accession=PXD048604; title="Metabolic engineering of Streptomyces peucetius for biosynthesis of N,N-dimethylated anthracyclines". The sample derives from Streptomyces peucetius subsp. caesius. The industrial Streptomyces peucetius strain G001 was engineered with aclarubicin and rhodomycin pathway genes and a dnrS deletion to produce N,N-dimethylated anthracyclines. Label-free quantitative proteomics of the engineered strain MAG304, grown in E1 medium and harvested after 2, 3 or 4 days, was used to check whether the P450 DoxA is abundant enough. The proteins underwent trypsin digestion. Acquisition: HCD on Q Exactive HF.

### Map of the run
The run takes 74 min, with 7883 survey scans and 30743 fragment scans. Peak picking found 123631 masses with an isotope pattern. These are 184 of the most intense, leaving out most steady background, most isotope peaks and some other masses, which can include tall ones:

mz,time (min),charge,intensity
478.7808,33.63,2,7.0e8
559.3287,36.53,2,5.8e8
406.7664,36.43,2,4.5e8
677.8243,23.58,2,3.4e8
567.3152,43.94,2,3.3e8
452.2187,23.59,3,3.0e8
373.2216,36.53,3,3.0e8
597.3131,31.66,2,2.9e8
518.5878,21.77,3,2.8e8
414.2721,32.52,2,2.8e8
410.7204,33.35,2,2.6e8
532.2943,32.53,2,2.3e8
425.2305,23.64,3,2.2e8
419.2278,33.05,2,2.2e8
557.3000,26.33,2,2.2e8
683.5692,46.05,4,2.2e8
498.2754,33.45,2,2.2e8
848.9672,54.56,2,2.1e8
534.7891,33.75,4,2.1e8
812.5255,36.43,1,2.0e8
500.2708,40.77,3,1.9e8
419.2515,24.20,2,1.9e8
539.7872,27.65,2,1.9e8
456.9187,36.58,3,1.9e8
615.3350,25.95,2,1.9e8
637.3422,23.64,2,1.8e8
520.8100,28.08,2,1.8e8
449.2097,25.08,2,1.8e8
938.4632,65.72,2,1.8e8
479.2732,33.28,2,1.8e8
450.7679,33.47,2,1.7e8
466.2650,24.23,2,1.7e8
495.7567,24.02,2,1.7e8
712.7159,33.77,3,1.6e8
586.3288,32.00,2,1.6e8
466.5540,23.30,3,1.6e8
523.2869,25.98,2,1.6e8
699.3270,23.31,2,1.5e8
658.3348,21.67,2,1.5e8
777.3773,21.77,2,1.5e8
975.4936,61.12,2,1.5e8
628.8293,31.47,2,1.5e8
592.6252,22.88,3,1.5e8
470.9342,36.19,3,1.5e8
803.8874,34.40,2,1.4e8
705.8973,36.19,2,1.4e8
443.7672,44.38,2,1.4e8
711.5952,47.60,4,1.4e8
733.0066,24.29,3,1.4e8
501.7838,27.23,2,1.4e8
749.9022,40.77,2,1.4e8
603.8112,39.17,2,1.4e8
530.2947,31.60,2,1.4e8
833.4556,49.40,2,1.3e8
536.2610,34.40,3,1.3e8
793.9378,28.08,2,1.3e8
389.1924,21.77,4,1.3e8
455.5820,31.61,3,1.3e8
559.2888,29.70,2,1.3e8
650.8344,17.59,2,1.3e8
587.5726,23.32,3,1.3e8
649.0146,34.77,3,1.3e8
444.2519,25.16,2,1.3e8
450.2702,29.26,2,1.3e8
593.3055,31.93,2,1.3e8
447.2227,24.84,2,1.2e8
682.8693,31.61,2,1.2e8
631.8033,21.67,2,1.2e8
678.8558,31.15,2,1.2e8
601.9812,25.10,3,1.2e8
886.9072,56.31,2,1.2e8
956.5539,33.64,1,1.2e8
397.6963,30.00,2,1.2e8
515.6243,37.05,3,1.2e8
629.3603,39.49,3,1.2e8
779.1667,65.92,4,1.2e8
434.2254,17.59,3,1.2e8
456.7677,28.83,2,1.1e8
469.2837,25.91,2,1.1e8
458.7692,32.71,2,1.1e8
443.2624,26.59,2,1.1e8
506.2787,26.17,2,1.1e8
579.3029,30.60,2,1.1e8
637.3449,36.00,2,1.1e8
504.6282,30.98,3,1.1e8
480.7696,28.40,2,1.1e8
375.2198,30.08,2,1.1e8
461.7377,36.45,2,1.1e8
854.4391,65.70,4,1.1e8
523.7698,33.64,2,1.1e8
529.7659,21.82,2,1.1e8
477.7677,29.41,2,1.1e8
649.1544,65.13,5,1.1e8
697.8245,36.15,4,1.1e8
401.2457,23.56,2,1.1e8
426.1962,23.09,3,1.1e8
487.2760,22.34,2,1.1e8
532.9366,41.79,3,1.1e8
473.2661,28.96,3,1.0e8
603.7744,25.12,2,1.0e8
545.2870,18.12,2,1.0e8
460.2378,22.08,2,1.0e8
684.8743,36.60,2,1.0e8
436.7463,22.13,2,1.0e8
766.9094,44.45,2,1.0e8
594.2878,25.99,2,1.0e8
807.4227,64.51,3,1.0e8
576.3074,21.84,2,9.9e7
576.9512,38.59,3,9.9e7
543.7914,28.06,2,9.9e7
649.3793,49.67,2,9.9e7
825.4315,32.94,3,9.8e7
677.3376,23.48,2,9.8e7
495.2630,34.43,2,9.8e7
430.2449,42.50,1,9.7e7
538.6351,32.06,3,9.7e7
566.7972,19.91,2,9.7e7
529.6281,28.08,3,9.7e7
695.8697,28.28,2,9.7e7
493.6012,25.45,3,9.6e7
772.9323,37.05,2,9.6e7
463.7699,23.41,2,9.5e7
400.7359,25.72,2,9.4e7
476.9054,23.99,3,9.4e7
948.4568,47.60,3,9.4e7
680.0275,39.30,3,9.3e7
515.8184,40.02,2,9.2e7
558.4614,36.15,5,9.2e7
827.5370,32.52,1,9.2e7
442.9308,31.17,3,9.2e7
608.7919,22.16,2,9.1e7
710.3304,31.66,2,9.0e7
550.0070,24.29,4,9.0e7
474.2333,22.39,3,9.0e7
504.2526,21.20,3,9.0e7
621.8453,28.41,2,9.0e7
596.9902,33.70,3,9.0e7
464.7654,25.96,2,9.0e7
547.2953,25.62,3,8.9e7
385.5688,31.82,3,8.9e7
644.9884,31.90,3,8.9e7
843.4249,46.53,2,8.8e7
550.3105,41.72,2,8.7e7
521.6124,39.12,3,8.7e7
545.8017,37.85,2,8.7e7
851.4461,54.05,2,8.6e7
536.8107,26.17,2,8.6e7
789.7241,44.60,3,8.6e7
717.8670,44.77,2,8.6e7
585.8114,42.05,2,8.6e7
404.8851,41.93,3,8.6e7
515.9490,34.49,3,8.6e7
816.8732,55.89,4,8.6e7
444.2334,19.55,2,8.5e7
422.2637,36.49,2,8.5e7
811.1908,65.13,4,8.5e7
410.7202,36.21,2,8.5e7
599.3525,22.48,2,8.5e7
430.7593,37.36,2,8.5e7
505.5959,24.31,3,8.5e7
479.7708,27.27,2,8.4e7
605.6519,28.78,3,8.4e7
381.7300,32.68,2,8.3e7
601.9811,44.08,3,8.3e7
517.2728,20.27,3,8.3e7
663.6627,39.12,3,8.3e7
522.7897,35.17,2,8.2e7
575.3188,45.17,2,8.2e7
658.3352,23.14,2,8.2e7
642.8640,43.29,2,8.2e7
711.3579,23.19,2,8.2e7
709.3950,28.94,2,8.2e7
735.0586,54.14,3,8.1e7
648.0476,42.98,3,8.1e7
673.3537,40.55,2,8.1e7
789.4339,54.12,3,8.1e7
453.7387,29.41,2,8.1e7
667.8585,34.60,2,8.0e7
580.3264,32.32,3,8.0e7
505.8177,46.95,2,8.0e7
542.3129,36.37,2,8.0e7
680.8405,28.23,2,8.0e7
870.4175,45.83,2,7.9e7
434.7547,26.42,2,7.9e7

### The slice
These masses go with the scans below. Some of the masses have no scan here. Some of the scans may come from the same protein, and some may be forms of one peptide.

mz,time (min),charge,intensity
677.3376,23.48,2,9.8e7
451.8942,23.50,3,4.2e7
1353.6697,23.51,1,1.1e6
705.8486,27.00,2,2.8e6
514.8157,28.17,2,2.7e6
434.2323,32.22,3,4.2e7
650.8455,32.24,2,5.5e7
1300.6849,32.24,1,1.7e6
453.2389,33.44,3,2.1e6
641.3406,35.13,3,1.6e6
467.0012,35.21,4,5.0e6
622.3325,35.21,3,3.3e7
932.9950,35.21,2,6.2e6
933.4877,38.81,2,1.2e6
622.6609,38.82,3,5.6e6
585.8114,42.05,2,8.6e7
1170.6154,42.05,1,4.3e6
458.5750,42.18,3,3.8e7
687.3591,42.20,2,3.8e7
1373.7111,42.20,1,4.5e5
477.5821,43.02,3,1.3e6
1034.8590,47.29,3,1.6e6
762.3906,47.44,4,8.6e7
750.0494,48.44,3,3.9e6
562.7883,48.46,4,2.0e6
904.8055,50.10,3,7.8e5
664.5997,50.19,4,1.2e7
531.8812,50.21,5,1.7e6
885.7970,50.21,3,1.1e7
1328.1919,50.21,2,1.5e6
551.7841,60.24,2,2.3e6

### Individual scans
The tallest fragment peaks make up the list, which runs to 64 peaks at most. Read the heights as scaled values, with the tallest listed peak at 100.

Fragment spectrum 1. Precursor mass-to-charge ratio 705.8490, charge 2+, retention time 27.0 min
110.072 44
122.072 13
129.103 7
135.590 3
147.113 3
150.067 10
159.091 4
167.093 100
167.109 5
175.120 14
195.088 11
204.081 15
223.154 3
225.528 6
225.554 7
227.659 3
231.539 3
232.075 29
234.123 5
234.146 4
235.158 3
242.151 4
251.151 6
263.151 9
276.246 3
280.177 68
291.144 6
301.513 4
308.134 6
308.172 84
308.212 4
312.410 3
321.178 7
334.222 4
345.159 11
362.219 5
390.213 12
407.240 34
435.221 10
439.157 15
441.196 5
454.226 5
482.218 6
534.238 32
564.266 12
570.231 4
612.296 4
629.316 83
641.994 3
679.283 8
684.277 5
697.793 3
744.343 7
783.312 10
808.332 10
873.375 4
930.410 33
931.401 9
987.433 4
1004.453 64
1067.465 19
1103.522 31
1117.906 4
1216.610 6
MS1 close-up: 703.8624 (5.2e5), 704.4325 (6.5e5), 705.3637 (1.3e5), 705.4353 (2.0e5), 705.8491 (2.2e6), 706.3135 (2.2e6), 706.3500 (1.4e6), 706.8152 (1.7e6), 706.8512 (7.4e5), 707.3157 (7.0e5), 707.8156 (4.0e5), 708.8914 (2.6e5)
Interpretation: [Carbamidomethyl]-HLVPVEDENSSK
Estimated probability: 0.75
Alternatives: H[Carbamidomethyl]LVPVEDENSSK - 0.15
Too few site-determining ions to place the modification firmly.
Source protein: Dihydrolipoyl dehydrogenase (lpdA, A0ABY6I409)
Interpreted peaks (best match): y1 (147.11), y2 (234.15), y3 (321.18), y4 (435.22), y5 (564.27), y6 (679.28), y7 (808.33), y9 (1004.45), y10 (1103.52), y11 (1216.61), b1 (195.09), b2 (308.17), b3 (407.24), y1-H2O (129.10), y9-NH3 (987.43), a1 (167.09), a2 (280.18), PVED internal (441.20), H immonium (110.07)

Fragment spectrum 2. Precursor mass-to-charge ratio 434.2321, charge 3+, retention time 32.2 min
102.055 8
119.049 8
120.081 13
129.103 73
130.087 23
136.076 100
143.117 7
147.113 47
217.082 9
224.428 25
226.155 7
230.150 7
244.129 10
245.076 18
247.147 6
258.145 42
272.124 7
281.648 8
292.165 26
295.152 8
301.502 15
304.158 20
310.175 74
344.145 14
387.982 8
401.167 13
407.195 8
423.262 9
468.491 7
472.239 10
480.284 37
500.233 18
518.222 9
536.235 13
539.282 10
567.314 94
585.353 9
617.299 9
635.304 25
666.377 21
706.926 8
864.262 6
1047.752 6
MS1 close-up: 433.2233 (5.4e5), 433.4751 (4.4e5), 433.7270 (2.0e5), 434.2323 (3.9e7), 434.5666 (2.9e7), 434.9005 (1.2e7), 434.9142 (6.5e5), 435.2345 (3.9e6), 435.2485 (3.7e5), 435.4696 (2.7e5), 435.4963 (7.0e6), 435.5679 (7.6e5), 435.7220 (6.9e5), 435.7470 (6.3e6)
Interpretation: YKDEVVSGLYK
Estimated probability: 0.99
Source protein: Dihydrolipoyl dehydrogenase (lpdA, A0ABY6I409)
Interpreted peaks: y1 (147.11), y2 (310.18), y3 (423.26), y4 (480.28), y5 (567.31), y6 (666.38), b2 (292.17), b3 (407.20), b4 (536.24), b5 (635.30), y1-H2O (129.10), y1-NH3 (130.09), b4-H2O (518.22), b5-H2O (617.30), DE-CO internal (217.08), KD internal (244.13), DE internal (245.08), SGL internal (258.15), DEV internal (344.15), KDEV internal (472.24), E immonium (102.06), Y immonium (136.08)

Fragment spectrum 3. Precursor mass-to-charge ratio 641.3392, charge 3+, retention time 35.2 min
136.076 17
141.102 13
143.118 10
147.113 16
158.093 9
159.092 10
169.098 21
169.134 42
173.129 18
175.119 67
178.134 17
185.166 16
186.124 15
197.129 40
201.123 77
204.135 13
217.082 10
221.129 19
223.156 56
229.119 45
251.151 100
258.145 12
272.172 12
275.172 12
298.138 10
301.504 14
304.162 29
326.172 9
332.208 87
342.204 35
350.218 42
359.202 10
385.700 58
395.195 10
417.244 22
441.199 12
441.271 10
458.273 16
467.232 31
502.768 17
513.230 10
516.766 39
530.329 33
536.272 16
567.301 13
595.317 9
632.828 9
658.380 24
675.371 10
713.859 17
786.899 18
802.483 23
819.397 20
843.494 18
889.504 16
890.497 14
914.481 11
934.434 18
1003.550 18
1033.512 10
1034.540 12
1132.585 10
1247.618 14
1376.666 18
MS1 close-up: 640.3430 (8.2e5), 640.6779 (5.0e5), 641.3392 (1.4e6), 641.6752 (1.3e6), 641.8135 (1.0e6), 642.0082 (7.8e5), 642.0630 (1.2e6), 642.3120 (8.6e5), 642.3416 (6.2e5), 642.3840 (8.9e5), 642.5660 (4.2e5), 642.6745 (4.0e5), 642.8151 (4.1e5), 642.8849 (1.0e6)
Interpretation: HLVPVEDENSSK[Carbamidomethyl]LLER
Estimated probability: 0.75
Source protein: Dihydrolipoyl dehydrogenase (lpdA, A0ABY6I409), if the peptide is right
Interpreted peaks: y1 (175.12), y2 (304.16), y3 (417.24), y4 (530.33), y6 (802.48), y7 (889.50), y8 (1003.55), y9 (1132.59), y10 (1247.62), y11 (1376.67), y13++ (786.90), b2 (251.15), b3 (350.22), b6 (675.37), b9 (1033.51), y1-NH3 (158.09), b3-H2O (332.21), a2 (223.16), PVE internal (326.17), PVED internal (441.20)

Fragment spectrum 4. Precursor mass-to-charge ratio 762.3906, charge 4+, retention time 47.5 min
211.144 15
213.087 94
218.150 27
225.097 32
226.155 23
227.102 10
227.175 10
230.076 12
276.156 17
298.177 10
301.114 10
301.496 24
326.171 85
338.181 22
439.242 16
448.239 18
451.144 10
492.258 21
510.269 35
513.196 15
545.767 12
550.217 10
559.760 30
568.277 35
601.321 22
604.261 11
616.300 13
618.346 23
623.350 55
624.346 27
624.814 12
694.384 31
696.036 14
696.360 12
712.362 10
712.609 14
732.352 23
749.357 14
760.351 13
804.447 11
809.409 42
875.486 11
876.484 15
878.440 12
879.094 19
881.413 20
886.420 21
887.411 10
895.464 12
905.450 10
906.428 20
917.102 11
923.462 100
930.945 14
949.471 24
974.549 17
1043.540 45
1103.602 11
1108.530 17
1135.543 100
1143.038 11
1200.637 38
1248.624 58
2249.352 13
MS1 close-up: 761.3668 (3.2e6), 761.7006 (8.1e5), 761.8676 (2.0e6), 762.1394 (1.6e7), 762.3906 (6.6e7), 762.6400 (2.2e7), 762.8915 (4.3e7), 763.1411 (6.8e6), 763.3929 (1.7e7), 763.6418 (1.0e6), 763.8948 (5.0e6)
Interpretation: TVPIDYDGVPKVTYC[Carbamidomethyl]HPEVASVGITEAK isolated at M+1
Estimated probability: 0.99
Source protein: Dihydrolipoyl dehydrogenase (lpdA, A0ABY6I409)
Interpreted peaks: y2 (218.15), y4 (448.24), y6 (618.35), y8 (804.45), y9 (875.49), y10 (974.55), y11 (1103.60), y12 (1200.64), y14++ (749.36), y16++ (881.41), y17++ (930.95), y19++ (1043.54), y19+++ (696.04), y24+++ (879.09), b3 (298.18), b16++ (923.46), y6-NH3 (601.32), PID internal (326.17), DYDG internal (451.14), PIDYD internal (604.26), y9 isotope (876.48)

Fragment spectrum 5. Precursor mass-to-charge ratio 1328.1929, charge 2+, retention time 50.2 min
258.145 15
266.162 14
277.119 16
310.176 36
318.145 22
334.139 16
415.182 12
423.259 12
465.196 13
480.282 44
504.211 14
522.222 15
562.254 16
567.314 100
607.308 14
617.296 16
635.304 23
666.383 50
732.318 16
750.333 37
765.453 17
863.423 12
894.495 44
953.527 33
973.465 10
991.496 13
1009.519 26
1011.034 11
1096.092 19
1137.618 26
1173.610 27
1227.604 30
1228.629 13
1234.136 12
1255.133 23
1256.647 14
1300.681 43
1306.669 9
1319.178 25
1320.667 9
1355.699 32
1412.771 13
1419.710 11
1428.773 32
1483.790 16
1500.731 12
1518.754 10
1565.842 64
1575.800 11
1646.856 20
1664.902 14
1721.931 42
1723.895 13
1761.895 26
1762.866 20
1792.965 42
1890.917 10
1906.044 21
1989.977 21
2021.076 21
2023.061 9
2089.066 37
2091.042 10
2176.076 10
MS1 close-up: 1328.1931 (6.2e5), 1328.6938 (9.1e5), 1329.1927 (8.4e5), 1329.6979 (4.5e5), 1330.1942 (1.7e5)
Relative to scan 2, the neutral mass is about 1354.70 Da heavier. Recurring here: that scan's y2, y3, y4, y5 and y6. Shifted by that mass: that scan's b2 to 1646.86 (b15 here), b3 to 1761.90 (b16 here), b4 to 1890.92 (b17 here), b5 to 1989.98 (b18 here).
Interpretation: TSFEGIDIAGVHKYKDEVVSGLYK
Estimated probability: 0.99
Source protein: Dihydrolipoyl dehydrogenase (lpdA, A0ABY6I409)
Interpreted peaks: y2 (310.18), y3 (423.26), y4 (480.28), y5 (567.31), y6 (666.38), y7 (765.45), y8 (894.50), y9 (1009.52), y10 (1137.62), y11 (1300.68), y12 (1428.77), y13 (1565.84), y14 (1664.90), y15 (1721.93), y16 (1792.97), y17 (1906.04), y17++ (953.53), y18 (2021.08), y18++ (1011.03), y20++ (1096.09), y22++ (1234.14), b4 (465.20), b5 (522.22), b6 (635.30), b7 (750.33), b8 (863.42), b12 (1227.60), b13 (1355.70), b14 (1518.75), b15 (1646.86), b16 (1761.90), b17 (1890.92), b18 (1989.98), b19 (2089.07), b20 (2176.08), b22++ (1173.61), b23++ (1255.13), b3-H2O (318.15), b5-H2O (504.21), b6-H2O (617.30), b7-H2O (732.32), b10-H2O (973.47), a6 (607.31), precursor-H2O++ (1319.18), SGL internal (258.15), HK internal (266.16), FE internal (277.12), FEG internal (334.14), EGID internal (415.18)

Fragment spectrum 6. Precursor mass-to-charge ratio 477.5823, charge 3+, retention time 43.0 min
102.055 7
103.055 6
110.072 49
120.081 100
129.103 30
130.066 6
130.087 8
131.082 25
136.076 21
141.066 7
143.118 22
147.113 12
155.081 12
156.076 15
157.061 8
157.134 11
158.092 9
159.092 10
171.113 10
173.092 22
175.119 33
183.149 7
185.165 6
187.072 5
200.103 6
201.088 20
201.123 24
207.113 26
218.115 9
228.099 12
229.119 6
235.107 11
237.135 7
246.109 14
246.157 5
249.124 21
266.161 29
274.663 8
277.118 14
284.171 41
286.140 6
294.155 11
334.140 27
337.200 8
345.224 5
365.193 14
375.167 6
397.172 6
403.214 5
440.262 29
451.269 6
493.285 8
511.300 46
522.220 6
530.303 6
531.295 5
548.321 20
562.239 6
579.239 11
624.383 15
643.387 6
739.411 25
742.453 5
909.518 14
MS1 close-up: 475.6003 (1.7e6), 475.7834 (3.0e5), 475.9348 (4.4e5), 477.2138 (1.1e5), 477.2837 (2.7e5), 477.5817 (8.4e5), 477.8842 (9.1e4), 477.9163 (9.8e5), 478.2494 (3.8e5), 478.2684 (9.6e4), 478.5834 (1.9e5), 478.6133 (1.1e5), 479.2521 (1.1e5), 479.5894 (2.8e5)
Interpretation: [Carbamidomethyl]-TSFEGIDIAGVHK
Estimated probability: 0.75
Source protein: Dihydrolipoyl dehydrogenase (lpdA, A0ABY6I409), if the peptide is right
Interpreted peaks: y1 (147.11), y2 (284.17), y4 (440.26), y5 (511.30), y6 (624.38), y7 (739.41), y9 (909.52), b2 (246.11), b4 (522.22), b5 (579.24), y1-H2O (129.10), y1-NH3 (130.09), y2-H2O (266.16), b2-H2O (228.10), b3-H2O (375.17), a1 (131.08), a2 (218.12), GI-CO internal (143.12), GI internal (171.11), EG internal (187.07), ID-CO internal (201.12), SF-CO internal (207.11), ID internal (229.12), SF internal (235.11), VH internal (237.14), FE-CO internal (249.12), FE internal (277.12), GID internal (286.14), GVH internal (294.16), FEG internal (334.14), AGVH internal (365.19), E immonium (102.06), H immonium (110.07), F immonium (120.08)

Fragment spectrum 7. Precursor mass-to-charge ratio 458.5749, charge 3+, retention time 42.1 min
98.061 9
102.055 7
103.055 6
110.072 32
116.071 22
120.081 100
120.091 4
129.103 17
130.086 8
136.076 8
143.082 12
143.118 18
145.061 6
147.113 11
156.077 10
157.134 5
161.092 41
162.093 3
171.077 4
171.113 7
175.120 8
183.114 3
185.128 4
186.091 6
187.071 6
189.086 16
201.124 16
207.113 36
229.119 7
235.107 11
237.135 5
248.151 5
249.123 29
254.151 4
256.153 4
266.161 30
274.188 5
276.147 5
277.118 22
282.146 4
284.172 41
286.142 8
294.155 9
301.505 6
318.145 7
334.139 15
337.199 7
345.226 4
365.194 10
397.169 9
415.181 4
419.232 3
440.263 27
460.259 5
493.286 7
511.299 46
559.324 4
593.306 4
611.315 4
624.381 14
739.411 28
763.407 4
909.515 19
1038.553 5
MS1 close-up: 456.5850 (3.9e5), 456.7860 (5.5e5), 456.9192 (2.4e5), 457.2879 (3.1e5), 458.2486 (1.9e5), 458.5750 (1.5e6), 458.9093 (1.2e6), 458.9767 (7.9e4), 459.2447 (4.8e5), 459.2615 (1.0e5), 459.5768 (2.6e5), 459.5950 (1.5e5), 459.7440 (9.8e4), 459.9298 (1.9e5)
Compared with scan 5, this peptide measures about 1281.67 Da lighter. Shifted by that mass: that scan's y13 to 284.17 (y2 here), y15 to 440.26 (y4 here), y16 to 511.30 (y5 here), y17 to 624.38 (y6 here), y18 to 739.41 (y7 here).
Interpretation: TSFEGIDIAGVHK
Estimated probability: 0.99
Source protein: Dihydrolipoyl dehydrogenase (lpdA, A0ABY6I409)
Interpreted peaks: y1 (147.11), y2 (284.17), y4 (440.26), y5 (511.30), y5++ (256.15), y6 (624.38), y7 (739.41), y9 (909.52), y10 (1038.55), b2 (189.09), y1-H2O (129.10), y1-NH3 (130.09), y2-H2O (266.16), b2-H2O (171.08), b3-H2O (318.15), a2 (161.09), GI-CO internal (143.12), IA-CO internal (157.13), GI internal (171.11), IA internal (185.13), EG internal (187.07), ID-CO internal (201.12), SF-CO internal (207.11), ID internal (229.12), SF internal (235.11), VH internal (237.14), FE-CO internal (249.12), FE internal (277.12), GID internal (286.14), GVH internal (294.16), FEG internal (334.14), AGVH internal (365.19), EGID internal (415.18), E immonium (102.06), H immonium (110.07), F immonium (120.08)

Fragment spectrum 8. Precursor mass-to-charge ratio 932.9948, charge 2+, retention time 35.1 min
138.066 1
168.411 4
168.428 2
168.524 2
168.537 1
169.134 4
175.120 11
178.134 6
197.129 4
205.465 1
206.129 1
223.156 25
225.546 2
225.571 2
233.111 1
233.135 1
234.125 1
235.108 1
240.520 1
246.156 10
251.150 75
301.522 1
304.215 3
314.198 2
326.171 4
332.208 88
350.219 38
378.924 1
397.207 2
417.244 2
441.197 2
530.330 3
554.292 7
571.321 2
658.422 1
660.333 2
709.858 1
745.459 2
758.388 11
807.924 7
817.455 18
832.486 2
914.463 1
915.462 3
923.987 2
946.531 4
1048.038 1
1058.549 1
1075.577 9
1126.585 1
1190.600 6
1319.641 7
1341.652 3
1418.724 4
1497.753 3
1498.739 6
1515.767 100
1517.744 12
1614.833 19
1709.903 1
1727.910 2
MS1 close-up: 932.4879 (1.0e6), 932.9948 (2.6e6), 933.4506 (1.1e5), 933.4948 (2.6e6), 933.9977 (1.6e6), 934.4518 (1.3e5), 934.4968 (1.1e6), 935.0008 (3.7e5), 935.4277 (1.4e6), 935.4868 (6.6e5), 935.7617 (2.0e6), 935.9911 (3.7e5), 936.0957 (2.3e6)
Interpretation: HLVPVEDENSSKLLER
Estimated probability: 0.99
Source protein: Dihydrolipoyl dehydrogenase (lpdA, A0ABY6I409)
Interpreted peaks: y1 (175.12), y3 (417.24), y4 (530.33), y5 (658.42), y6 (745.46), y7 (832.49), y8 (946.53), y9 (1075.58), y10 (1190.60), y11 (1319.64), y11++ (660.33), y12 (1418.72), y12++ (709.86), y13 (1515.77), y13++ (758.39), y14 (1614.83), y14++ (807.92), y15 (1727.91), b2 (251.15), b3 (350.22), y9-NH3 (1058.55), y13-H2O (1497.75), y13-NH3 (1498.74), y15-H2O (1709.90), b2-H2O (233.14), b3-H2O (332.21), a2 (223.16), precursor-H2O++ (923.99), VP-CO internal (169.13), VP internal (197.13), PVE internal (326.17), PVED internal (441.20)

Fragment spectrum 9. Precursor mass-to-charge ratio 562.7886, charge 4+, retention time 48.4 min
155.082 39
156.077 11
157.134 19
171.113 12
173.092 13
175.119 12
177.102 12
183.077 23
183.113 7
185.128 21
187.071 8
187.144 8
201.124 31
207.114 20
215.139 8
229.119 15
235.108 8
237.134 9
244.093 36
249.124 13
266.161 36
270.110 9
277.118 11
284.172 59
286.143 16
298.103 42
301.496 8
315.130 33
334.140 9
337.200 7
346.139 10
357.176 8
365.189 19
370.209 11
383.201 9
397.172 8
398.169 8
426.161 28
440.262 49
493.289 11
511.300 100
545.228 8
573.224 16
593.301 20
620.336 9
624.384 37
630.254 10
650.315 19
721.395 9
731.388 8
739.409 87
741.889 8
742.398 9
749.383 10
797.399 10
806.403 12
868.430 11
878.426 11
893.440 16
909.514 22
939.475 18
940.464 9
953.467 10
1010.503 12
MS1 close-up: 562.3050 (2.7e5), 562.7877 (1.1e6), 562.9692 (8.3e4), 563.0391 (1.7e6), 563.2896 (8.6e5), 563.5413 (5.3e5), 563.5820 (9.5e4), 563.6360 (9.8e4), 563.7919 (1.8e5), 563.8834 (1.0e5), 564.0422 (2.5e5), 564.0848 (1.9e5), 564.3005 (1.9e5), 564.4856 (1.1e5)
Relative to scan 7, the neutral mass is about 874.42 Da heavier. Shared peaks include scan 7's y2, y4, y5, y6, y7 and y9.
Interpretation: EADQFGVKTSFEGIDIAGVHK
Estimated probability: 0.90
Source protein: Dihydrolipoyl dehydrogenase (lpdA, A0ABY6I409)
Interpreted peaks: y2 (284.17), y4 (440.26), y5 (511.30), y6 (624.38), y7 (739.41), y7++ (370.21), y9 (909.51), y2-H2O (266.16), y7-H2O (721.40), y14-H2O++ (742.40), b2-H2O (183.08), b3-H2O (298.10), b4-H2O (426.16), b6-H2O (630.25), a2 (173.09), IA-CO internal (157.13), GI internal (171.11), IA internal (185.13), AD internal (187.07), ID-CO internal (201.12), SF-CO internal (207.11), ID internal (229.12), SF internal (235.11), VH internal (237.13), DQ internal (244.09), FE-CO internal (249.12), FE internal (277.12), ADQ internal (315.13), FEG internal (334.14), DIAG internal (357.18)

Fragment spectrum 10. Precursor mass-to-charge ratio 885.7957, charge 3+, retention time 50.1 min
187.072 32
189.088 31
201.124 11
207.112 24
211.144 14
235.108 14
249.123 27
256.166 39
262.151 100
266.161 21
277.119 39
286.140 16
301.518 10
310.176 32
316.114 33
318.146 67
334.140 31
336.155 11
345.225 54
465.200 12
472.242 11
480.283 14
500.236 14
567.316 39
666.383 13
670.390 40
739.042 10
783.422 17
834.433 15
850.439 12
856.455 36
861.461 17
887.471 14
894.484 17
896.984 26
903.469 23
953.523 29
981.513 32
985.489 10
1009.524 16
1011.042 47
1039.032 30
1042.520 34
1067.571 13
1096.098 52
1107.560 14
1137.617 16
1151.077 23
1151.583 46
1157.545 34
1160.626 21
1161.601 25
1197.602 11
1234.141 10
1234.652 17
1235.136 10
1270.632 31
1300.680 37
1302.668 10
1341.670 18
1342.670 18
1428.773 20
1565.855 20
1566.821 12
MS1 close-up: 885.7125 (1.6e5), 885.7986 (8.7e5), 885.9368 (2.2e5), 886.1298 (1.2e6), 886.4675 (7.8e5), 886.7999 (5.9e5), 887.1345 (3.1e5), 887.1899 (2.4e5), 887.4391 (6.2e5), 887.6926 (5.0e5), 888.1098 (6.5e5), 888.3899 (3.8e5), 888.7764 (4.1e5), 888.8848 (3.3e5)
Same neutral mass as scan 5, in a different charge state and at about the same time. Shared peaks include that scan's y10, y11, y12, y13, y17++, y18++, y20++ and y22++.
Interpretation: TSFEGIDIAGVHKYKDEVVSGLYK
Estimated probability: 0.99
Source protein: Dihydrolipoyl dehydrogenase (lpdA, A0ABY6I409)
Interpreted peaks: y2 (310.18), y4 (480.28), y5 (567.32), y6 (666.38), y8 (894.48), y9 (1009.52), y10 (1137.62), y11 (1300.68), y12 (1428.77), y13 (1565.86), y13++ (783.42), y15++ (861.46), y16++ (896.98), y17++ (953.52), y18++ (1011.04), y19++ (1067.57), y20++ (1096.10), y21++ (1160.63), y22++ (1234.14), b2 (189.09), b3 (336.16), b4 (465.20), b3-H2O (318.15), GID internal (286.14), FEG internal (334.14), KDEV internal (472.24), y22++ isotope (1234.65)

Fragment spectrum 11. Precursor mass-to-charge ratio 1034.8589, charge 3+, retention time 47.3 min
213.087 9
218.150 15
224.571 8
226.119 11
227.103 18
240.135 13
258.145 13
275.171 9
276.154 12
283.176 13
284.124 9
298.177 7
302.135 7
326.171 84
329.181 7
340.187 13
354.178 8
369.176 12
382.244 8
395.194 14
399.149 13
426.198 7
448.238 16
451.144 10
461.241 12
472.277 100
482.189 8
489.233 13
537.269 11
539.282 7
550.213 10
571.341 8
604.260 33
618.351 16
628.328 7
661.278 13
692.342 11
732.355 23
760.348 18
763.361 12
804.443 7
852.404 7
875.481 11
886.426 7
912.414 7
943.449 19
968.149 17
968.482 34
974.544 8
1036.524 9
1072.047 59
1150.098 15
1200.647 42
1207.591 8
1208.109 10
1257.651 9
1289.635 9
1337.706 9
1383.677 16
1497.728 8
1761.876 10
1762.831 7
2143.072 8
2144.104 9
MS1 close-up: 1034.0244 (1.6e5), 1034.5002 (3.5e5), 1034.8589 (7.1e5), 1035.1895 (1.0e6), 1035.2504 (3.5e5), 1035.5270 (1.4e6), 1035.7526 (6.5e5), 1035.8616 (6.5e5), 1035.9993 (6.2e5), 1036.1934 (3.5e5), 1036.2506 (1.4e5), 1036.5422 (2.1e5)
Interpretation: TVPIDYDGVPK[Carbamidomethyl]VTYC[Carbamidomethyl]HPEVASVGITEAK
Estimated probability: 0.70
Source protein: Dihydrolipoyl dehydrogenase (lpdA, A0ABY6I409), if the peptide is right
Interpreted peaks: y2 (218.15), y4 (448.24), y6 (618.35), y8 (804.44), y9 (875.48), y10 (974.54), y12 (1200.65), y13 (1337.71), y14 (1497.73), y16 (1761.88), y19 (2143.07), y19++ (1072.05), y21++ (1150.10), y22++ (1207.59), y26+++ (968.15), b3 (298.18), y3-H2O (329.18), b16-NH3++ (943.45), VAS-H2O internal (240.14), VAS internal (258.15), TEA-H2O internal (284.12), TEA internal (302.14), PID internal (326.17), DGVP internal (369.18), VPK[Carbamidomethyl] internal (382.24), DYDG internal (451.14), PIDY internal (489.23), PIDYD internal (604.26), PIDYDG internal (661.28), y26+++ isotope (968.48)

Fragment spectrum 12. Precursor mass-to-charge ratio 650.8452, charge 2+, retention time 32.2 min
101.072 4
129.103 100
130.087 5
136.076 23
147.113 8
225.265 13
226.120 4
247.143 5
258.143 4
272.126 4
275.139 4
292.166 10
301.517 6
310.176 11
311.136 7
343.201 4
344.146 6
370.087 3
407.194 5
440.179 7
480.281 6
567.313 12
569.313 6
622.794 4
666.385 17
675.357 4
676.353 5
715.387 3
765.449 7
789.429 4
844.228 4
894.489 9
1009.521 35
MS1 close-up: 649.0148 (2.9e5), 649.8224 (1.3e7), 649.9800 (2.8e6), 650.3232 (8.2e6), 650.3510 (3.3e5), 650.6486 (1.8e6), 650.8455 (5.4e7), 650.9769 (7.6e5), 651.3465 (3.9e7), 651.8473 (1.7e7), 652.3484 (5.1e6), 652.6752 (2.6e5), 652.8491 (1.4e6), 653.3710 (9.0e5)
The same neutral mass as scan 2, at another charge and at about the same time. Shared peaks include scan 2's b2, b3, y1, y2, y4, y5 and y6.
Interpretation: YKDEVVSGLYK
Estimated probability: 0.99
Source protein: Dihydrolipoyl dehydrogenase (lpdA, A0ABY6I409)
Interpreted peaks: y1 (147.11), y2 (310.18), y4 (480.28), y5 (567.31), y6 (666.39), y7 (765.45), y8 (894.49), y9 (1009.52), y10++ (569.31), b2 (292.17), b3 (407.19), y1-H2O (129.10), y1-NH3 (130.09), b2-NH3 (275.14), SGL internal (258.14), DEV internal (344.15), Y immonium (136.08)

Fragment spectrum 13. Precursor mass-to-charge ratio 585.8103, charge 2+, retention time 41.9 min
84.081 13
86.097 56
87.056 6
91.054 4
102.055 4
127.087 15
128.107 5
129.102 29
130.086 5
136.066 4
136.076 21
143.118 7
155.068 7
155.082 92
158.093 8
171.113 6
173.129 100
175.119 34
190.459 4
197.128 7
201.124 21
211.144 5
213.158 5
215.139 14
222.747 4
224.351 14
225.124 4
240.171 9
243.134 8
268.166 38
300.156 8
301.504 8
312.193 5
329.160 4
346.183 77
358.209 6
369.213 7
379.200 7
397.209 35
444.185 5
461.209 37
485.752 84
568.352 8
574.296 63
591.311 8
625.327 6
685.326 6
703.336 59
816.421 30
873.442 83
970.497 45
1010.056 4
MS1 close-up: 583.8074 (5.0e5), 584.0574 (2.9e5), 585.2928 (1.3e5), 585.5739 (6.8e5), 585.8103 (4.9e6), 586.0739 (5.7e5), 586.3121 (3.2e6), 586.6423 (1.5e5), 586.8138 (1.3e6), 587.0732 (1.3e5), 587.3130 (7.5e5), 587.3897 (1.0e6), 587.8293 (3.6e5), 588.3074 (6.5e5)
Interpretation: SLPGLEIDGNR
Estimated probability: 0.99
Source protein: Dihydrolipoyl dehydrogenase (lpdA, A0ABY6I409)
Interpreted peaks: y1 (175.12), y3 (346.18), y4 (461.21), y5 (574.30), y6 (703.34), y7 (816.42), y8 (873.44), y9 (970.50), y9++ (485.75), b2 (201.12), y1-NH3 (158.09), y3-NH3 (329.16), y4-NH3 (444.19), y6-H2O (685.33), a2 (173.13), PG-CO internal (127.09), GL-CO internal (143.12), PG internal (155.08), GL internal (171.11), LP internal (211.14), LE-CO internal (215.14), LE-H2O internal (225.12), LE internal (243.13), LPG internal (268.17), GLE internal (300.16), PGLE internal (397.21), L/I immonium (86.10), N immonium (87.06), E immonium (102.06)

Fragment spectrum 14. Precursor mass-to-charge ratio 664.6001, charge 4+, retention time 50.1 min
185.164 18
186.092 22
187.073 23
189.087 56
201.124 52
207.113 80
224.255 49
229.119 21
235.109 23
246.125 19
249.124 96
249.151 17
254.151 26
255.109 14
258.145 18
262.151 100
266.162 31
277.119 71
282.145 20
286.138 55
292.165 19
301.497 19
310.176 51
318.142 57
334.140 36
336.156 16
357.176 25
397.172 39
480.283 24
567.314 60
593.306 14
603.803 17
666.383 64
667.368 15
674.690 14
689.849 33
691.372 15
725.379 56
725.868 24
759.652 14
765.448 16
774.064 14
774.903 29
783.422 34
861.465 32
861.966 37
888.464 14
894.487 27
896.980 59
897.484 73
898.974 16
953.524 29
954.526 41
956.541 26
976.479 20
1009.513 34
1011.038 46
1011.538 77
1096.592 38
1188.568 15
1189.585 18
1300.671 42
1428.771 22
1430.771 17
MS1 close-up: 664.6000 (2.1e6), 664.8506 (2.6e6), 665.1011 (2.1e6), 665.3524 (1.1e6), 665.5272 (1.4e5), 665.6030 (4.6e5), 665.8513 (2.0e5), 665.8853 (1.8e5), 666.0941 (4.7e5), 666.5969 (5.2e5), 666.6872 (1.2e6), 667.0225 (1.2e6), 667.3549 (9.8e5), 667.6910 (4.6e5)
Same neutral mass as scan 5, in a different charge state and at about the same time. Shared peaks include that scan's y6, y7, y8, y9, y11, y12, y17++ and y18++.
Interpretation: TSFEGIDIAGVHKYKDEVVSGLYK
Estimated probability: 0.99
Source protein: Dihydrolipoyl dehydrogenase (lpdA, A0ABY6I409)
Interpreted peaks: y2 (310.18), y4 (480.28), y5 (567.31), y6 (666.38), y7 (765.45), y8 (894.49), y9 (1009.51), y11 (1300.67), y12 (1428.77), y13++ (783.42), y15++ (861.47), y16++ (896.98), y17++ (953.52), y18++ (1011.04), b2 (189.09), b3 (336.16), y2-H2O (292.17), y13-NH3++ (774.90), y16-NH3++ (888.46), b3-H2O (318.14), SGL internal (258.15), GID internal (286.14), FEG internal (334.14), DIAG internal (357.18), y15++ isotope (861.97), y16++ isotope (897.48), y18++ isotope (1011.54)

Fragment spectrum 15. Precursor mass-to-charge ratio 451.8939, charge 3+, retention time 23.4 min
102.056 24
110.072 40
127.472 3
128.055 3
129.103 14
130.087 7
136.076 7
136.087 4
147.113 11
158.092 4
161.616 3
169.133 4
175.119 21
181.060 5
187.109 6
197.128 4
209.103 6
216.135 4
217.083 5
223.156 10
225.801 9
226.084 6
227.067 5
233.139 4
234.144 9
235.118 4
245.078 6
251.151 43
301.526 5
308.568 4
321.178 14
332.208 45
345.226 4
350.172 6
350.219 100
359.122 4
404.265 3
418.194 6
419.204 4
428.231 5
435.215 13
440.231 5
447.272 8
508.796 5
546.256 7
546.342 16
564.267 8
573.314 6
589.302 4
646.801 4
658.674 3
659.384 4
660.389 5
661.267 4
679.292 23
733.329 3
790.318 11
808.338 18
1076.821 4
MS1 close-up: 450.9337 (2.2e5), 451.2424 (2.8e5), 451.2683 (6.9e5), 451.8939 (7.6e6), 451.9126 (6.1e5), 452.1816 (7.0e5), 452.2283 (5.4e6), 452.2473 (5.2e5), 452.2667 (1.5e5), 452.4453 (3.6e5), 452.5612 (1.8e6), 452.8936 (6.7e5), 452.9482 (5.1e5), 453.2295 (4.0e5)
Against scan 8, this peptide measures about 511.32 Da lighter. Recurring here: that scan's b2 and b3. Moved by the same mass: scan 8's y6 to 234.14 (y2 here), y7 to 321.18 (y3 here), y8 to 435.22 (y4 here), y9 to 564.27 (y5 here), y10 to 679.29 (y6 here).
Interpretation: HLVPVEDENSSK
Estimated probability: 0.99
Source protein: Dihydrolipoyl dehydrogenase (lpdA, A0ABY6I409)
Interpreted peaks: y1 (147.11), y2 (234.14), y3 (321.18), y4 (435.22), y5 (564.27), y6 (679.29), y7 (808.34), b2 (251.15), b3 (350.22), b4 (447.27), b5 (546.34), y1-H2O (129.10), y1-NH3 (130.09), y2-H2O (216.14), y4-NH3 (418.19), y5-H2O (546.26), y7-H2O (790.32), b2-H2O (233.14), b3-H2O (332.21), a2 (223.16), VP-CO internal (169.13), VP internal (197.13), ED-CO internal (217.08), ED-H2O internal (227.07), ED internal (245.08), DEN internal (359.12), E immonium (102.06), H immonium (110.07)

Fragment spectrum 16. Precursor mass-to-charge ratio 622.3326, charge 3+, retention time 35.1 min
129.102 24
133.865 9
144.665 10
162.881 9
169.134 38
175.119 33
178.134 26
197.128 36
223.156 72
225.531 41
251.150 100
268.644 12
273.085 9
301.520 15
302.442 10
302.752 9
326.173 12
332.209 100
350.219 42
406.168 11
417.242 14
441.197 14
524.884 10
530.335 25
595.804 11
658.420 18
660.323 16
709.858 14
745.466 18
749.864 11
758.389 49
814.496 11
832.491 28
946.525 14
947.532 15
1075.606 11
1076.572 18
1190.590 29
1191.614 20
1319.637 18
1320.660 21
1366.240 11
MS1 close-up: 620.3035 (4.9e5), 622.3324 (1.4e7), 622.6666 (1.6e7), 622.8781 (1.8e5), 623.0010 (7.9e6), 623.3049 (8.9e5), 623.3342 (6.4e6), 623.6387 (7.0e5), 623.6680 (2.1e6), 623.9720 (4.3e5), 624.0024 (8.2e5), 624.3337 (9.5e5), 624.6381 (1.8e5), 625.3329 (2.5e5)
The same neutral mass as scan 8, in a different charge state and at about the same time. The peaks in common include that scan's y6, y7, y8, y10, y11, y11++, y12++ and y13++.
Interpretation: HLVPVEDENSSKLLER
Estimated probability: 0.99
Source protein: Dihydrolipoyl dehydrogenase (lpdA, A0ABY6I409)
Interpreted peaks: y1 (175.12), y3 (417.24), y4 (530.34), y5 (658.42), y6 (745.47), y7 (832.49), y8 (946.53), y10 (1190.59), y10++ (595.80), y11 (1319.64), y11++ (660.32), y12++ (709.86), y13++ (758.39), b2 (251.15), b3 (350.22), y13-NH3++ (749.86), b3-H2O (332.21), a2 (223.16), VP-CO internal (169.13), VP internal (197.13), PVE internal (326.17), PVED internal (441.20), y8 isotope (947.53)

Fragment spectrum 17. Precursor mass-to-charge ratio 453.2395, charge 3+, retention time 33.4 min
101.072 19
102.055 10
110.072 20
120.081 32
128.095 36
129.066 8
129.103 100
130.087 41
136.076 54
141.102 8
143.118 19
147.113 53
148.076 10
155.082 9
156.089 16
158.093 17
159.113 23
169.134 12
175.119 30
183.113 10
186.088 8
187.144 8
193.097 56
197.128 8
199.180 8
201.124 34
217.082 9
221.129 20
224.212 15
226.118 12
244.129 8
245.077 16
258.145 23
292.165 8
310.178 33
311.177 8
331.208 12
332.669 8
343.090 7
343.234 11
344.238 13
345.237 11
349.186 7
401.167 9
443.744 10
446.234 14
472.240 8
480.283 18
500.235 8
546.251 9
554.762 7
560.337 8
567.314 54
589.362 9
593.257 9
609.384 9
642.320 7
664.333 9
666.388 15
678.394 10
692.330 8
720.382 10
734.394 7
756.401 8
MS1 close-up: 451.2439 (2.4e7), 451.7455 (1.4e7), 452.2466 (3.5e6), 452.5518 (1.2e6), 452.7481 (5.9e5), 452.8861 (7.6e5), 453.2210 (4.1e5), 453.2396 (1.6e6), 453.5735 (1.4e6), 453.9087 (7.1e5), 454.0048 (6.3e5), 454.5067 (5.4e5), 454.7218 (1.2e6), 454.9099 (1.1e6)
Interpretation: [Carbamidomethyl]-YKDEVVSGLYK
Estimated probability: 0.45
Alternatives: YK[Carbamidomethyl]DEVVSGLYK - 0.25
Too few site-determining ions to place the modification firmly.
Source protein: Dihydrolipoyl dehydrogenase (lpdA, A0ABY6I409), if the peptide is right
Interpreted peaks (best match): y1 (147.11), y2 (310.18), y4 (480.28), y5 (567.31), y6 (666.39), b2 (349.19), b4 (593.26), b5 (692.33), y1-H2O (129.10), y1-NH3 (130.09), y2-H2O (292.17), a1 (193.10), a5 (664.33), VSG-H2O internal (226.12), VSG internal (244.13), SGL internal (258.15), KDEV internal (472.24), E immonium (102.06), Y immonium (136.08)

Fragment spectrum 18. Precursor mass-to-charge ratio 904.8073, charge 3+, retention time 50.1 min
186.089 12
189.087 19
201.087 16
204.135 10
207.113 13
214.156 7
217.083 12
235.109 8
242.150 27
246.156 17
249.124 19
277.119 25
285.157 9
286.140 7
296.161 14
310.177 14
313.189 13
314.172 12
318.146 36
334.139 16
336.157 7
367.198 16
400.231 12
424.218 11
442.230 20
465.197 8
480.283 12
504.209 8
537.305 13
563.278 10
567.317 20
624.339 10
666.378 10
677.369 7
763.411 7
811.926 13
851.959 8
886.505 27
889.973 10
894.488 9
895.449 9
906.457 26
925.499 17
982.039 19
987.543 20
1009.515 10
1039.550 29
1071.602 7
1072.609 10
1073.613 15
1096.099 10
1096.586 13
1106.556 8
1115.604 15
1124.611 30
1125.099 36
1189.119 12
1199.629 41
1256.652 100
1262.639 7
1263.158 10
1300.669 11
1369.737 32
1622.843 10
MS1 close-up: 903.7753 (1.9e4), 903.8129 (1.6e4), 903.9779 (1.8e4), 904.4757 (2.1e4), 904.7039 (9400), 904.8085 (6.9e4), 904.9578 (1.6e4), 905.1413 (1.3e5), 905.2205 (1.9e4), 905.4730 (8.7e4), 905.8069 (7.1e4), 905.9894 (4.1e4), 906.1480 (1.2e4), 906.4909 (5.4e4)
Interpretation: TSFEGIDIAGVHK[Carbamidomethyl]YKDEVVSGLYK
Estimated probability: 0.40
Alternatives: TSFEGIDIAGVH[Carbamidomethyl]KYKDEVVSGLYK - 0.30
Too few site-determining ions to place the modification firmly.
Source protein: Dihydrolipoyl dehydrogenase (lpdA, A0ABY6I409), if the peptide is right
Interpreted peaks (best match): y2 (310.18), y4 (480.28), y5 (567.32), y6 (666.38), y8 (894.49), y9 (1009.52), y11 (1300.67), y13 (1622.84), y13++ (811.93), y15++ (889.97), y16++ (925.50), y17++ (982.04), y18++ (1039.55), y19++ (1096.10), y20++ (1124.61), y21++ (1189.12), y22++ (1262.64), b2 (189.09), b3 (336.16), b4 (465.20), y20-H2O++ (1115.60), b3-H2O (318.15), b5-H2O (504.21), IAG internal (242.15), GID internal (286.14), FEG internal (334.14)

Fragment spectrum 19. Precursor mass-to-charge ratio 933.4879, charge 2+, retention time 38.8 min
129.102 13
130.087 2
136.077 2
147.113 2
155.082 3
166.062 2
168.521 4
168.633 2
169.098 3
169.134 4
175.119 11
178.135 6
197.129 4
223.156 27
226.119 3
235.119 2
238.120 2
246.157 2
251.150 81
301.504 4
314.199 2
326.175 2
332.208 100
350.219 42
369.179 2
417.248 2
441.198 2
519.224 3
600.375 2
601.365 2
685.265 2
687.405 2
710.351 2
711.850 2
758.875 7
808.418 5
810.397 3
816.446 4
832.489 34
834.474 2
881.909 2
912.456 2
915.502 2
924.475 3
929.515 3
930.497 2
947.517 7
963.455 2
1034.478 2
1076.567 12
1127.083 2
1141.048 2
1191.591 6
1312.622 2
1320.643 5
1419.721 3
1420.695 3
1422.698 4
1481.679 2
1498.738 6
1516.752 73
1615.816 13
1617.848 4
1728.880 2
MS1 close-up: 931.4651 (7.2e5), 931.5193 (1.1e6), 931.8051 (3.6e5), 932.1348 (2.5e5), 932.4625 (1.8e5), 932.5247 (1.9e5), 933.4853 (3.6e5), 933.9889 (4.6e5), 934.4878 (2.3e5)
Relative to scan 16, this peptide measures about 0.99 Da heavier. The peaks in common include that scan's b2, b3, y1, y3 and y7. Moved by the same mass, divided by the ion's charge: scan 16's y8 to 947.52, y10 to 1191.59, y11 to 1320.64, y12++ to 710.35, y13++ to 758.88.
Interpretation: HLVPVEDEN[Deamidated]SSKLLER
Estimated probability: 0.99
Source protein: Dihydrolipoyl dehydrogenase (lpdA, A0ABY6I409)
Interpreted peaks: y1 (175.12), y3 (417.25), y7 (832.49), y8 (947.52), y9 (1076.57), y10 (1191.59), y11 (1320.64), y12++ (710.35), y13 (1516.75), y13++ (758.88), y14 (1615.82), y14++ (808.42), y15 (1728.88), b2 (251.15), b3 (350.22), b9 (1034.48), y8-H2O (929.52), y8-NH3 (930.50), y13-H2O (1498.74), b3-H2O (332.21), a2 (223.16), precursor-H2O++ (924.48), VP-CO internal (169.13), VP internal (197.13), PVED internal (441.20), PVEDEN[Deamidated] internal (685.27)

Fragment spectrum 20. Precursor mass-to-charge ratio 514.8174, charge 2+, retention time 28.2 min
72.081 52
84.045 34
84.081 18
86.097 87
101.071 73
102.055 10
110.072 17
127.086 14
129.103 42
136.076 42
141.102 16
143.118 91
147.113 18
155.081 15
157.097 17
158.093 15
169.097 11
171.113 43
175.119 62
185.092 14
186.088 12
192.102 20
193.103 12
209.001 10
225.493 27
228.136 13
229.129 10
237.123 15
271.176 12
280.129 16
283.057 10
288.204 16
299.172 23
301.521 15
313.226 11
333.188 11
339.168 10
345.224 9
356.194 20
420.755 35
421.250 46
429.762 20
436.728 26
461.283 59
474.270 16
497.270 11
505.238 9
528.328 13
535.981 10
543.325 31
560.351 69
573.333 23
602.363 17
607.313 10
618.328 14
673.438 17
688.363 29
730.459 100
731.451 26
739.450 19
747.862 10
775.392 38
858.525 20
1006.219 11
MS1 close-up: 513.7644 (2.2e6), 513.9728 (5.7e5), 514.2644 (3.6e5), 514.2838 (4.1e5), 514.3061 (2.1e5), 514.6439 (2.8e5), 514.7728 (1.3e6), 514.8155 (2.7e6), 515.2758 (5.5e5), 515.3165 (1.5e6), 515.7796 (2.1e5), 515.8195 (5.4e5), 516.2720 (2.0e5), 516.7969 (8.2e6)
Interpretation: GLQGLVASRK
Estimated probability: 0.99
Source protein: Dihydrolipoyl dehydrogenase (lpdA, A0ABY6I409)
Interpreted peaks: y1 (147.11), y4 (461.28), y5 (560.35), y6 (673.44), y7 (730.46), y8++ (429.76), b2 (171.11), b3 (299.17), b4 (356.19), y1-H2O (129.10), y5-NH3 (543.33), y8-H2O++ (420.76), y8-NH3++ (421.25), b4-NH3 (339.17), a2 (143.12), a3 (271.18), QG-CO internal (158.09), QG internal (186.09), V immonium (72.08), Q-NH3 immonium (84.05), K-NH3 immonium (84.08), L/I immonium (86.10), Q immonium (101.07)

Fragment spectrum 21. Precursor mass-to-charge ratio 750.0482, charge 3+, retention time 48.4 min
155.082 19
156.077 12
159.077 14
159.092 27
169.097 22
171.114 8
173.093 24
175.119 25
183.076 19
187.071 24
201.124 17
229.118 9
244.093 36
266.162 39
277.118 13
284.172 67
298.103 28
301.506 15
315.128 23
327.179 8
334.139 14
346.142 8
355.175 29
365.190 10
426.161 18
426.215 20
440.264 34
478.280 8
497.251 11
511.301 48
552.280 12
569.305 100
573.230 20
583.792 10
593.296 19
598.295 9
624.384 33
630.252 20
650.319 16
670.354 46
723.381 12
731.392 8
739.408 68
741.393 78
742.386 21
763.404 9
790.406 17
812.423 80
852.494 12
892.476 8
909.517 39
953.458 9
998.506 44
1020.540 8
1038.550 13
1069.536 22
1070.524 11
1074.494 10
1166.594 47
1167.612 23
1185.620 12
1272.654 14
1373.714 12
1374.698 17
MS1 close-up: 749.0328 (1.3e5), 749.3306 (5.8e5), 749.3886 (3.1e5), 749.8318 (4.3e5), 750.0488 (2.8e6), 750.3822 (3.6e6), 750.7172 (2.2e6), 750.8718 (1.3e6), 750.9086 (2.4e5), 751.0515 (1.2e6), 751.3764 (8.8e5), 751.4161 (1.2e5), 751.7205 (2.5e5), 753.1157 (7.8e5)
Same neutral mass as scan 9, at another charge and at about the same time. Recurring here: that scan's y2, y4, y5, y6, y7 and y9.
Interpretation: EADQFGVKTSFEGIDIAGVHK
Estimated probability: 0.99
Source protein: Dihydrolipoyl dehydrogenase (lpdA, A0ABY6I409)
Interpreted peaks: y2 (284.17), y4 (440.26), y5 (511.30), y6 (624.38), y7 (739.41), y8 (852.49), y9 (909.52), y10 (1038.55), y11 (1185.62), y12 (1272.65), y13 (1373.71), y2-H2O (266.16), y9-NH3 (892.48), y10-H2O (1020.54), y11-H2O (1167.61), y14-H2O++ (742.39), b2-H2O (183.08), b3-H2O (298.10), b4-H2O (426.16), b5-H2O (573.23), b6-H2O (630.25), a2 (173.09), ADQ internal (315.13), FEG internal (334.14)

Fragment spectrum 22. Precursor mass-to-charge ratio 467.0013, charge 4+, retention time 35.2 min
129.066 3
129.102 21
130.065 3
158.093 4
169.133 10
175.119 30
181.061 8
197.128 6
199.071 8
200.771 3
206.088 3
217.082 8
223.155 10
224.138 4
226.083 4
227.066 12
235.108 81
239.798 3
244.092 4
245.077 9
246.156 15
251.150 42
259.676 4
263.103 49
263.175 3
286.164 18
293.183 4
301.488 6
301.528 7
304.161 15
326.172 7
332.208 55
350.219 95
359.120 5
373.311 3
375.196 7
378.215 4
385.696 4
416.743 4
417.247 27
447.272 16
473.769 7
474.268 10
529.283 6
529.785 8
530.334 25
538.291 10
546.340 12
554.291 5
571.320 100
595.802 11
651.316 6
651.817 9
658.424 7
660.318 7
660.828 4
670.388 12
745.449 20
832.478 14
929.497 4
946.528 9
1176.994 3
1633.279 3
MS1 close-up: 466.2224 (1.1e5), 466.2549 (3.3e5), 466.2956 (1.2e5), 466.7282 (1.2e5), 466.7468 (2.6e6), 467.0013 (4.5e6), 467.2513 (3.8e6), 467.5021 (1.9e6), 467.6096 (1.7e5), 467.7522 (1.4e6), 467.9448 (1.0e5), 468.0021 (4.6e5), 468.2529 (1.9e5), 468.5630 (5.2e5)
Same neutral mass as scan 16, at another charge and at about the same time. Shared peaks include that scan's y3, y4, y5, y6, y7, y8, y10++ and y11++.
Interpretation: HLVPVEDENSSKLLER
Estimated probability: 0.99
Source protein: Dihydrolipoyl dehydrogenase (lpdA, A0ABY6I409)
Interpreted peaks: y1 (175.12), y2 (304.16), y3 (417.25), y4 (530.33), y5 (658.42), y6 (745.45), y7 (832.48), y7++ (416.74), y8 (946.53), y8++ (473.77), y9++ (538.29), y10++ (595.80), y11++ (660.32), b2 (251.15), b3 (350.22), b4 (447.27), b4++ (224.14), b5 (546.34), y1-NH3 (158.09), y8-NH3 (929.50), y9-H2O++ (529.28), y9-NH3++ (529.79), y11-H2O++ (651.32), y11-NH3++ (651.82), b3-H2O (332.21), a2 (223.16), VP-CO internal (169.13), VP internal (197.13), ED-CO internal (217.08), EN-H2O internal (226.08), ED-H2O internal (227.07), EN internal (244.09), ED internal (245.08), PVE internal (326.17), DEN internal (359.12)

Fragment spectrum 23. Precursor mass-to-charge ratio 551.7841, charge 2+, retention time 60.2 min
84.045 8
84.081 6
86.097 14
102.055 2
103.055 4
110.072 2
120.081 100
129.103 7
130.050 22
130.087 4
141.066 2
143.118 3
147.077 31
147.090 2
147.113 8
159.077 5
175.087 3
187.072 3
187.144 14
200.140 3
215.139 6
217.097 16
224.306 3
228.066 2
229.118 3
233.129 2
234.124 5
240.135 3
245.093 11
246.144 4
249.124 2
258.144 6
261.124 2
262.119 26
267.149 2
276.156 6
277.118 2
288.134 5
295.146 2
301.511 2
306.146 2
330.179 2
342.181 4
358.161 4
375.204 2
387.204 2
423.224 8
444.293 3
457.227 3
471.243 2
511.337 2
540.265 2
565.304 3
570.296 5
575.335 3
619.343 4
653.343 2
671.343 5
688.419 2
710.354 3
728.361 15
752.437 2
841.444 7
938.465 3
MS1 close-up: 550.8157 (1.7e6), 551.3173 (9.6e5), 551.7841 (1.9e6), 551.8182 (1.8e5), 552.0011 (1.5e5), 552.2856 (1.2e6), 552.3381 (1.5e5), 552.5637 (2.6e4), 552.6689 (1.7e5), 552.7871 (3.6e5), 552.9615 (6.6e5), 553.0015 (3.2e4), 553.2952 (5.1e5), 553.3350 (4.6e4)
Interpretation: FNLGTFFEK
Estimated probability: 0.99
Source protein: Dihydrolipoyl dehydrogenase (lpdA, A0ABY6I409)
Interpreted peaks: y1 (147.11), y2 (276.16), y3 (423.22), y4 (570.30), y5 (671.34), y6 (728.36), y7 (841.44), b2 (262.12), b3 (375.20), y1-H2O (129.10), y1-NH3 (130.09), y2-H2O (258.14), y6-H2O (710.35), y8-NH3 (938.47), b2-NH3 (245.09), a2 (234.12), GT-H2O internal (141.07), GT internal (159.08), TF internal (249.12), FF-CO internal (267.15), FE internal (277.12), GTF-H2O internal (288.13), FF internal (295.15), GTF internal (306.15), E-H2O immonium (84.05), K-NH3 immonium (84.08), L/I immonium (86.10), E immonium (102.06), F immonium (120.08)

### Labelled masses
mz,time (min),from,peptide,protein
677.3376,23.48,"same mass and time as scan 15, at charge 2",HLVPVEDENSSK,lpdA
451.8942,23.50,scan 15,HLVPVEDENSSK,lpdA
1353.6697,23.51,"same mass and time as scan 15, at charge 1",HLVPVEDENSSK,lpdA
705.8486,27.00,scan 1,[Carbamidomethyl]-HLVPVEDENSSK (site uncertain),lpdA
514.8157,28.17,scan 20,GLQGLVASRK,lpdA
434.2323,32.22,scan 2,YKDEVVSGLYK,lpdA
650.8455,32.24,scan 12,YKDEVVSGLYK,lpdA
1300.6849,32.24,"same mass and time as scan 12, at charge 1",YKDEVVSGLYK,lpdA
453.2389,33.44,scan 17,[Carbamidomethyl]-YKDEVVSGLYK (only a guess),"lpdA, if the peptide is right"
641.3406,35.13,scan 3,HLVPVEDENSSK[Carbamidomethyl]LLER (uncertain),"lpdA, if the peptide is right"
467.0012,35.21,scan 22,HLVPVEDENSSKLLER,lpdA
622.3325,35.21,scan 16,HLVPVEDENSSKLLER,lpdA
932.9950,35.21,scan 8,HLVPVEDENSSKLLER,lpdA
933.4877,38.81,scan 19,HLVPVEDEN[Deamidated]SSKLLER,lpdA
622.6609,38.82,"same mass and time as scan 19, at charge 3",HLVPVEDEN[Deamidated]SSKLLER,lpdA
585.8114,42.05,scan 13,SLPGLEIDGNR,lpdA
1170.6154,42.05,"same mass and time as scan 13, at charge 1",SLPGLEIDGNR,lpdA
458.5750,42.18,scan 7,TSFEGIDIAGVHK,lpdA
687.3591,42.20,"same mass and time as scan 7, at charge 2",TSFEGIDIAGVHK,lpdA
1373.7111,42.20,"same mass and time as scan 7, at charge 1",TSFEGIDIAGVHK,lpdA
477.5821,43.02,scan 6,[Carbamidomethyl]-TSFEGIDIAGVHK (uncertain),"lpdA, if the peptide is right"
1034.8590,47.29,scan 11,TVPIDYDGVPK[Carbamidomethyl]VTYC[Carbamidomethyl]HPEVASVGITEAK (uncertain),"lpdA, if the peptide is right"
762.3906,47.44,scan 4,TVPIDYDGVPKVTYC[Carbamidomethyl]HPEVASVGITEAK isolated at M+1,lpdA
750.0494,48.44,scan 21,EADQFGVKTSFEGIDIAGVHK,lpdA
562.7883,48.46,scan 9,EADQFGVKTSFEGIDIAGVHK,lpdA
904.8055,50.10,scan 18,TSFEGIDIAGVHK[Carbamidomethyl]YKDEVVSGLYK (only a guess),"lpdA, if the peptide is right"
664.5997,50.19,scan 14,TSFEGIDIAGVHKYKDEVVSGLYK,lpdA
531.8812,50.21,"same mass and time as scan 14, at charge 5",TSFEGIDIAGVHKYKDEVVSGLYK,lpdA
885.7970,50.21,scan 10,TSFEGIDIAGVHKYKDEVVSGLYK,lpdA
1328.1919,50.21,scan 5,TSFEGIDIAGVHKYKDEVVSGLYK,lpdA
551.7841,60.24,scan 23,FNLGTFFEK,lpdA

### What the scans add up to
- Scans 1, 2, 4, 5, 7, 8, 9, 10, 12, 13, 14, 15, 16, 19, 20, 21, 22 and 23: 10 peptides of Dihydrolipoyl dehydrogenase (lpdA, A0ABY6I409). These scans cover residues 69-110, 148-158, 206-221, 230-238 and 333-360 of its 462 residues. Scans 3, 6, 11, 17 and 18 may belong here too.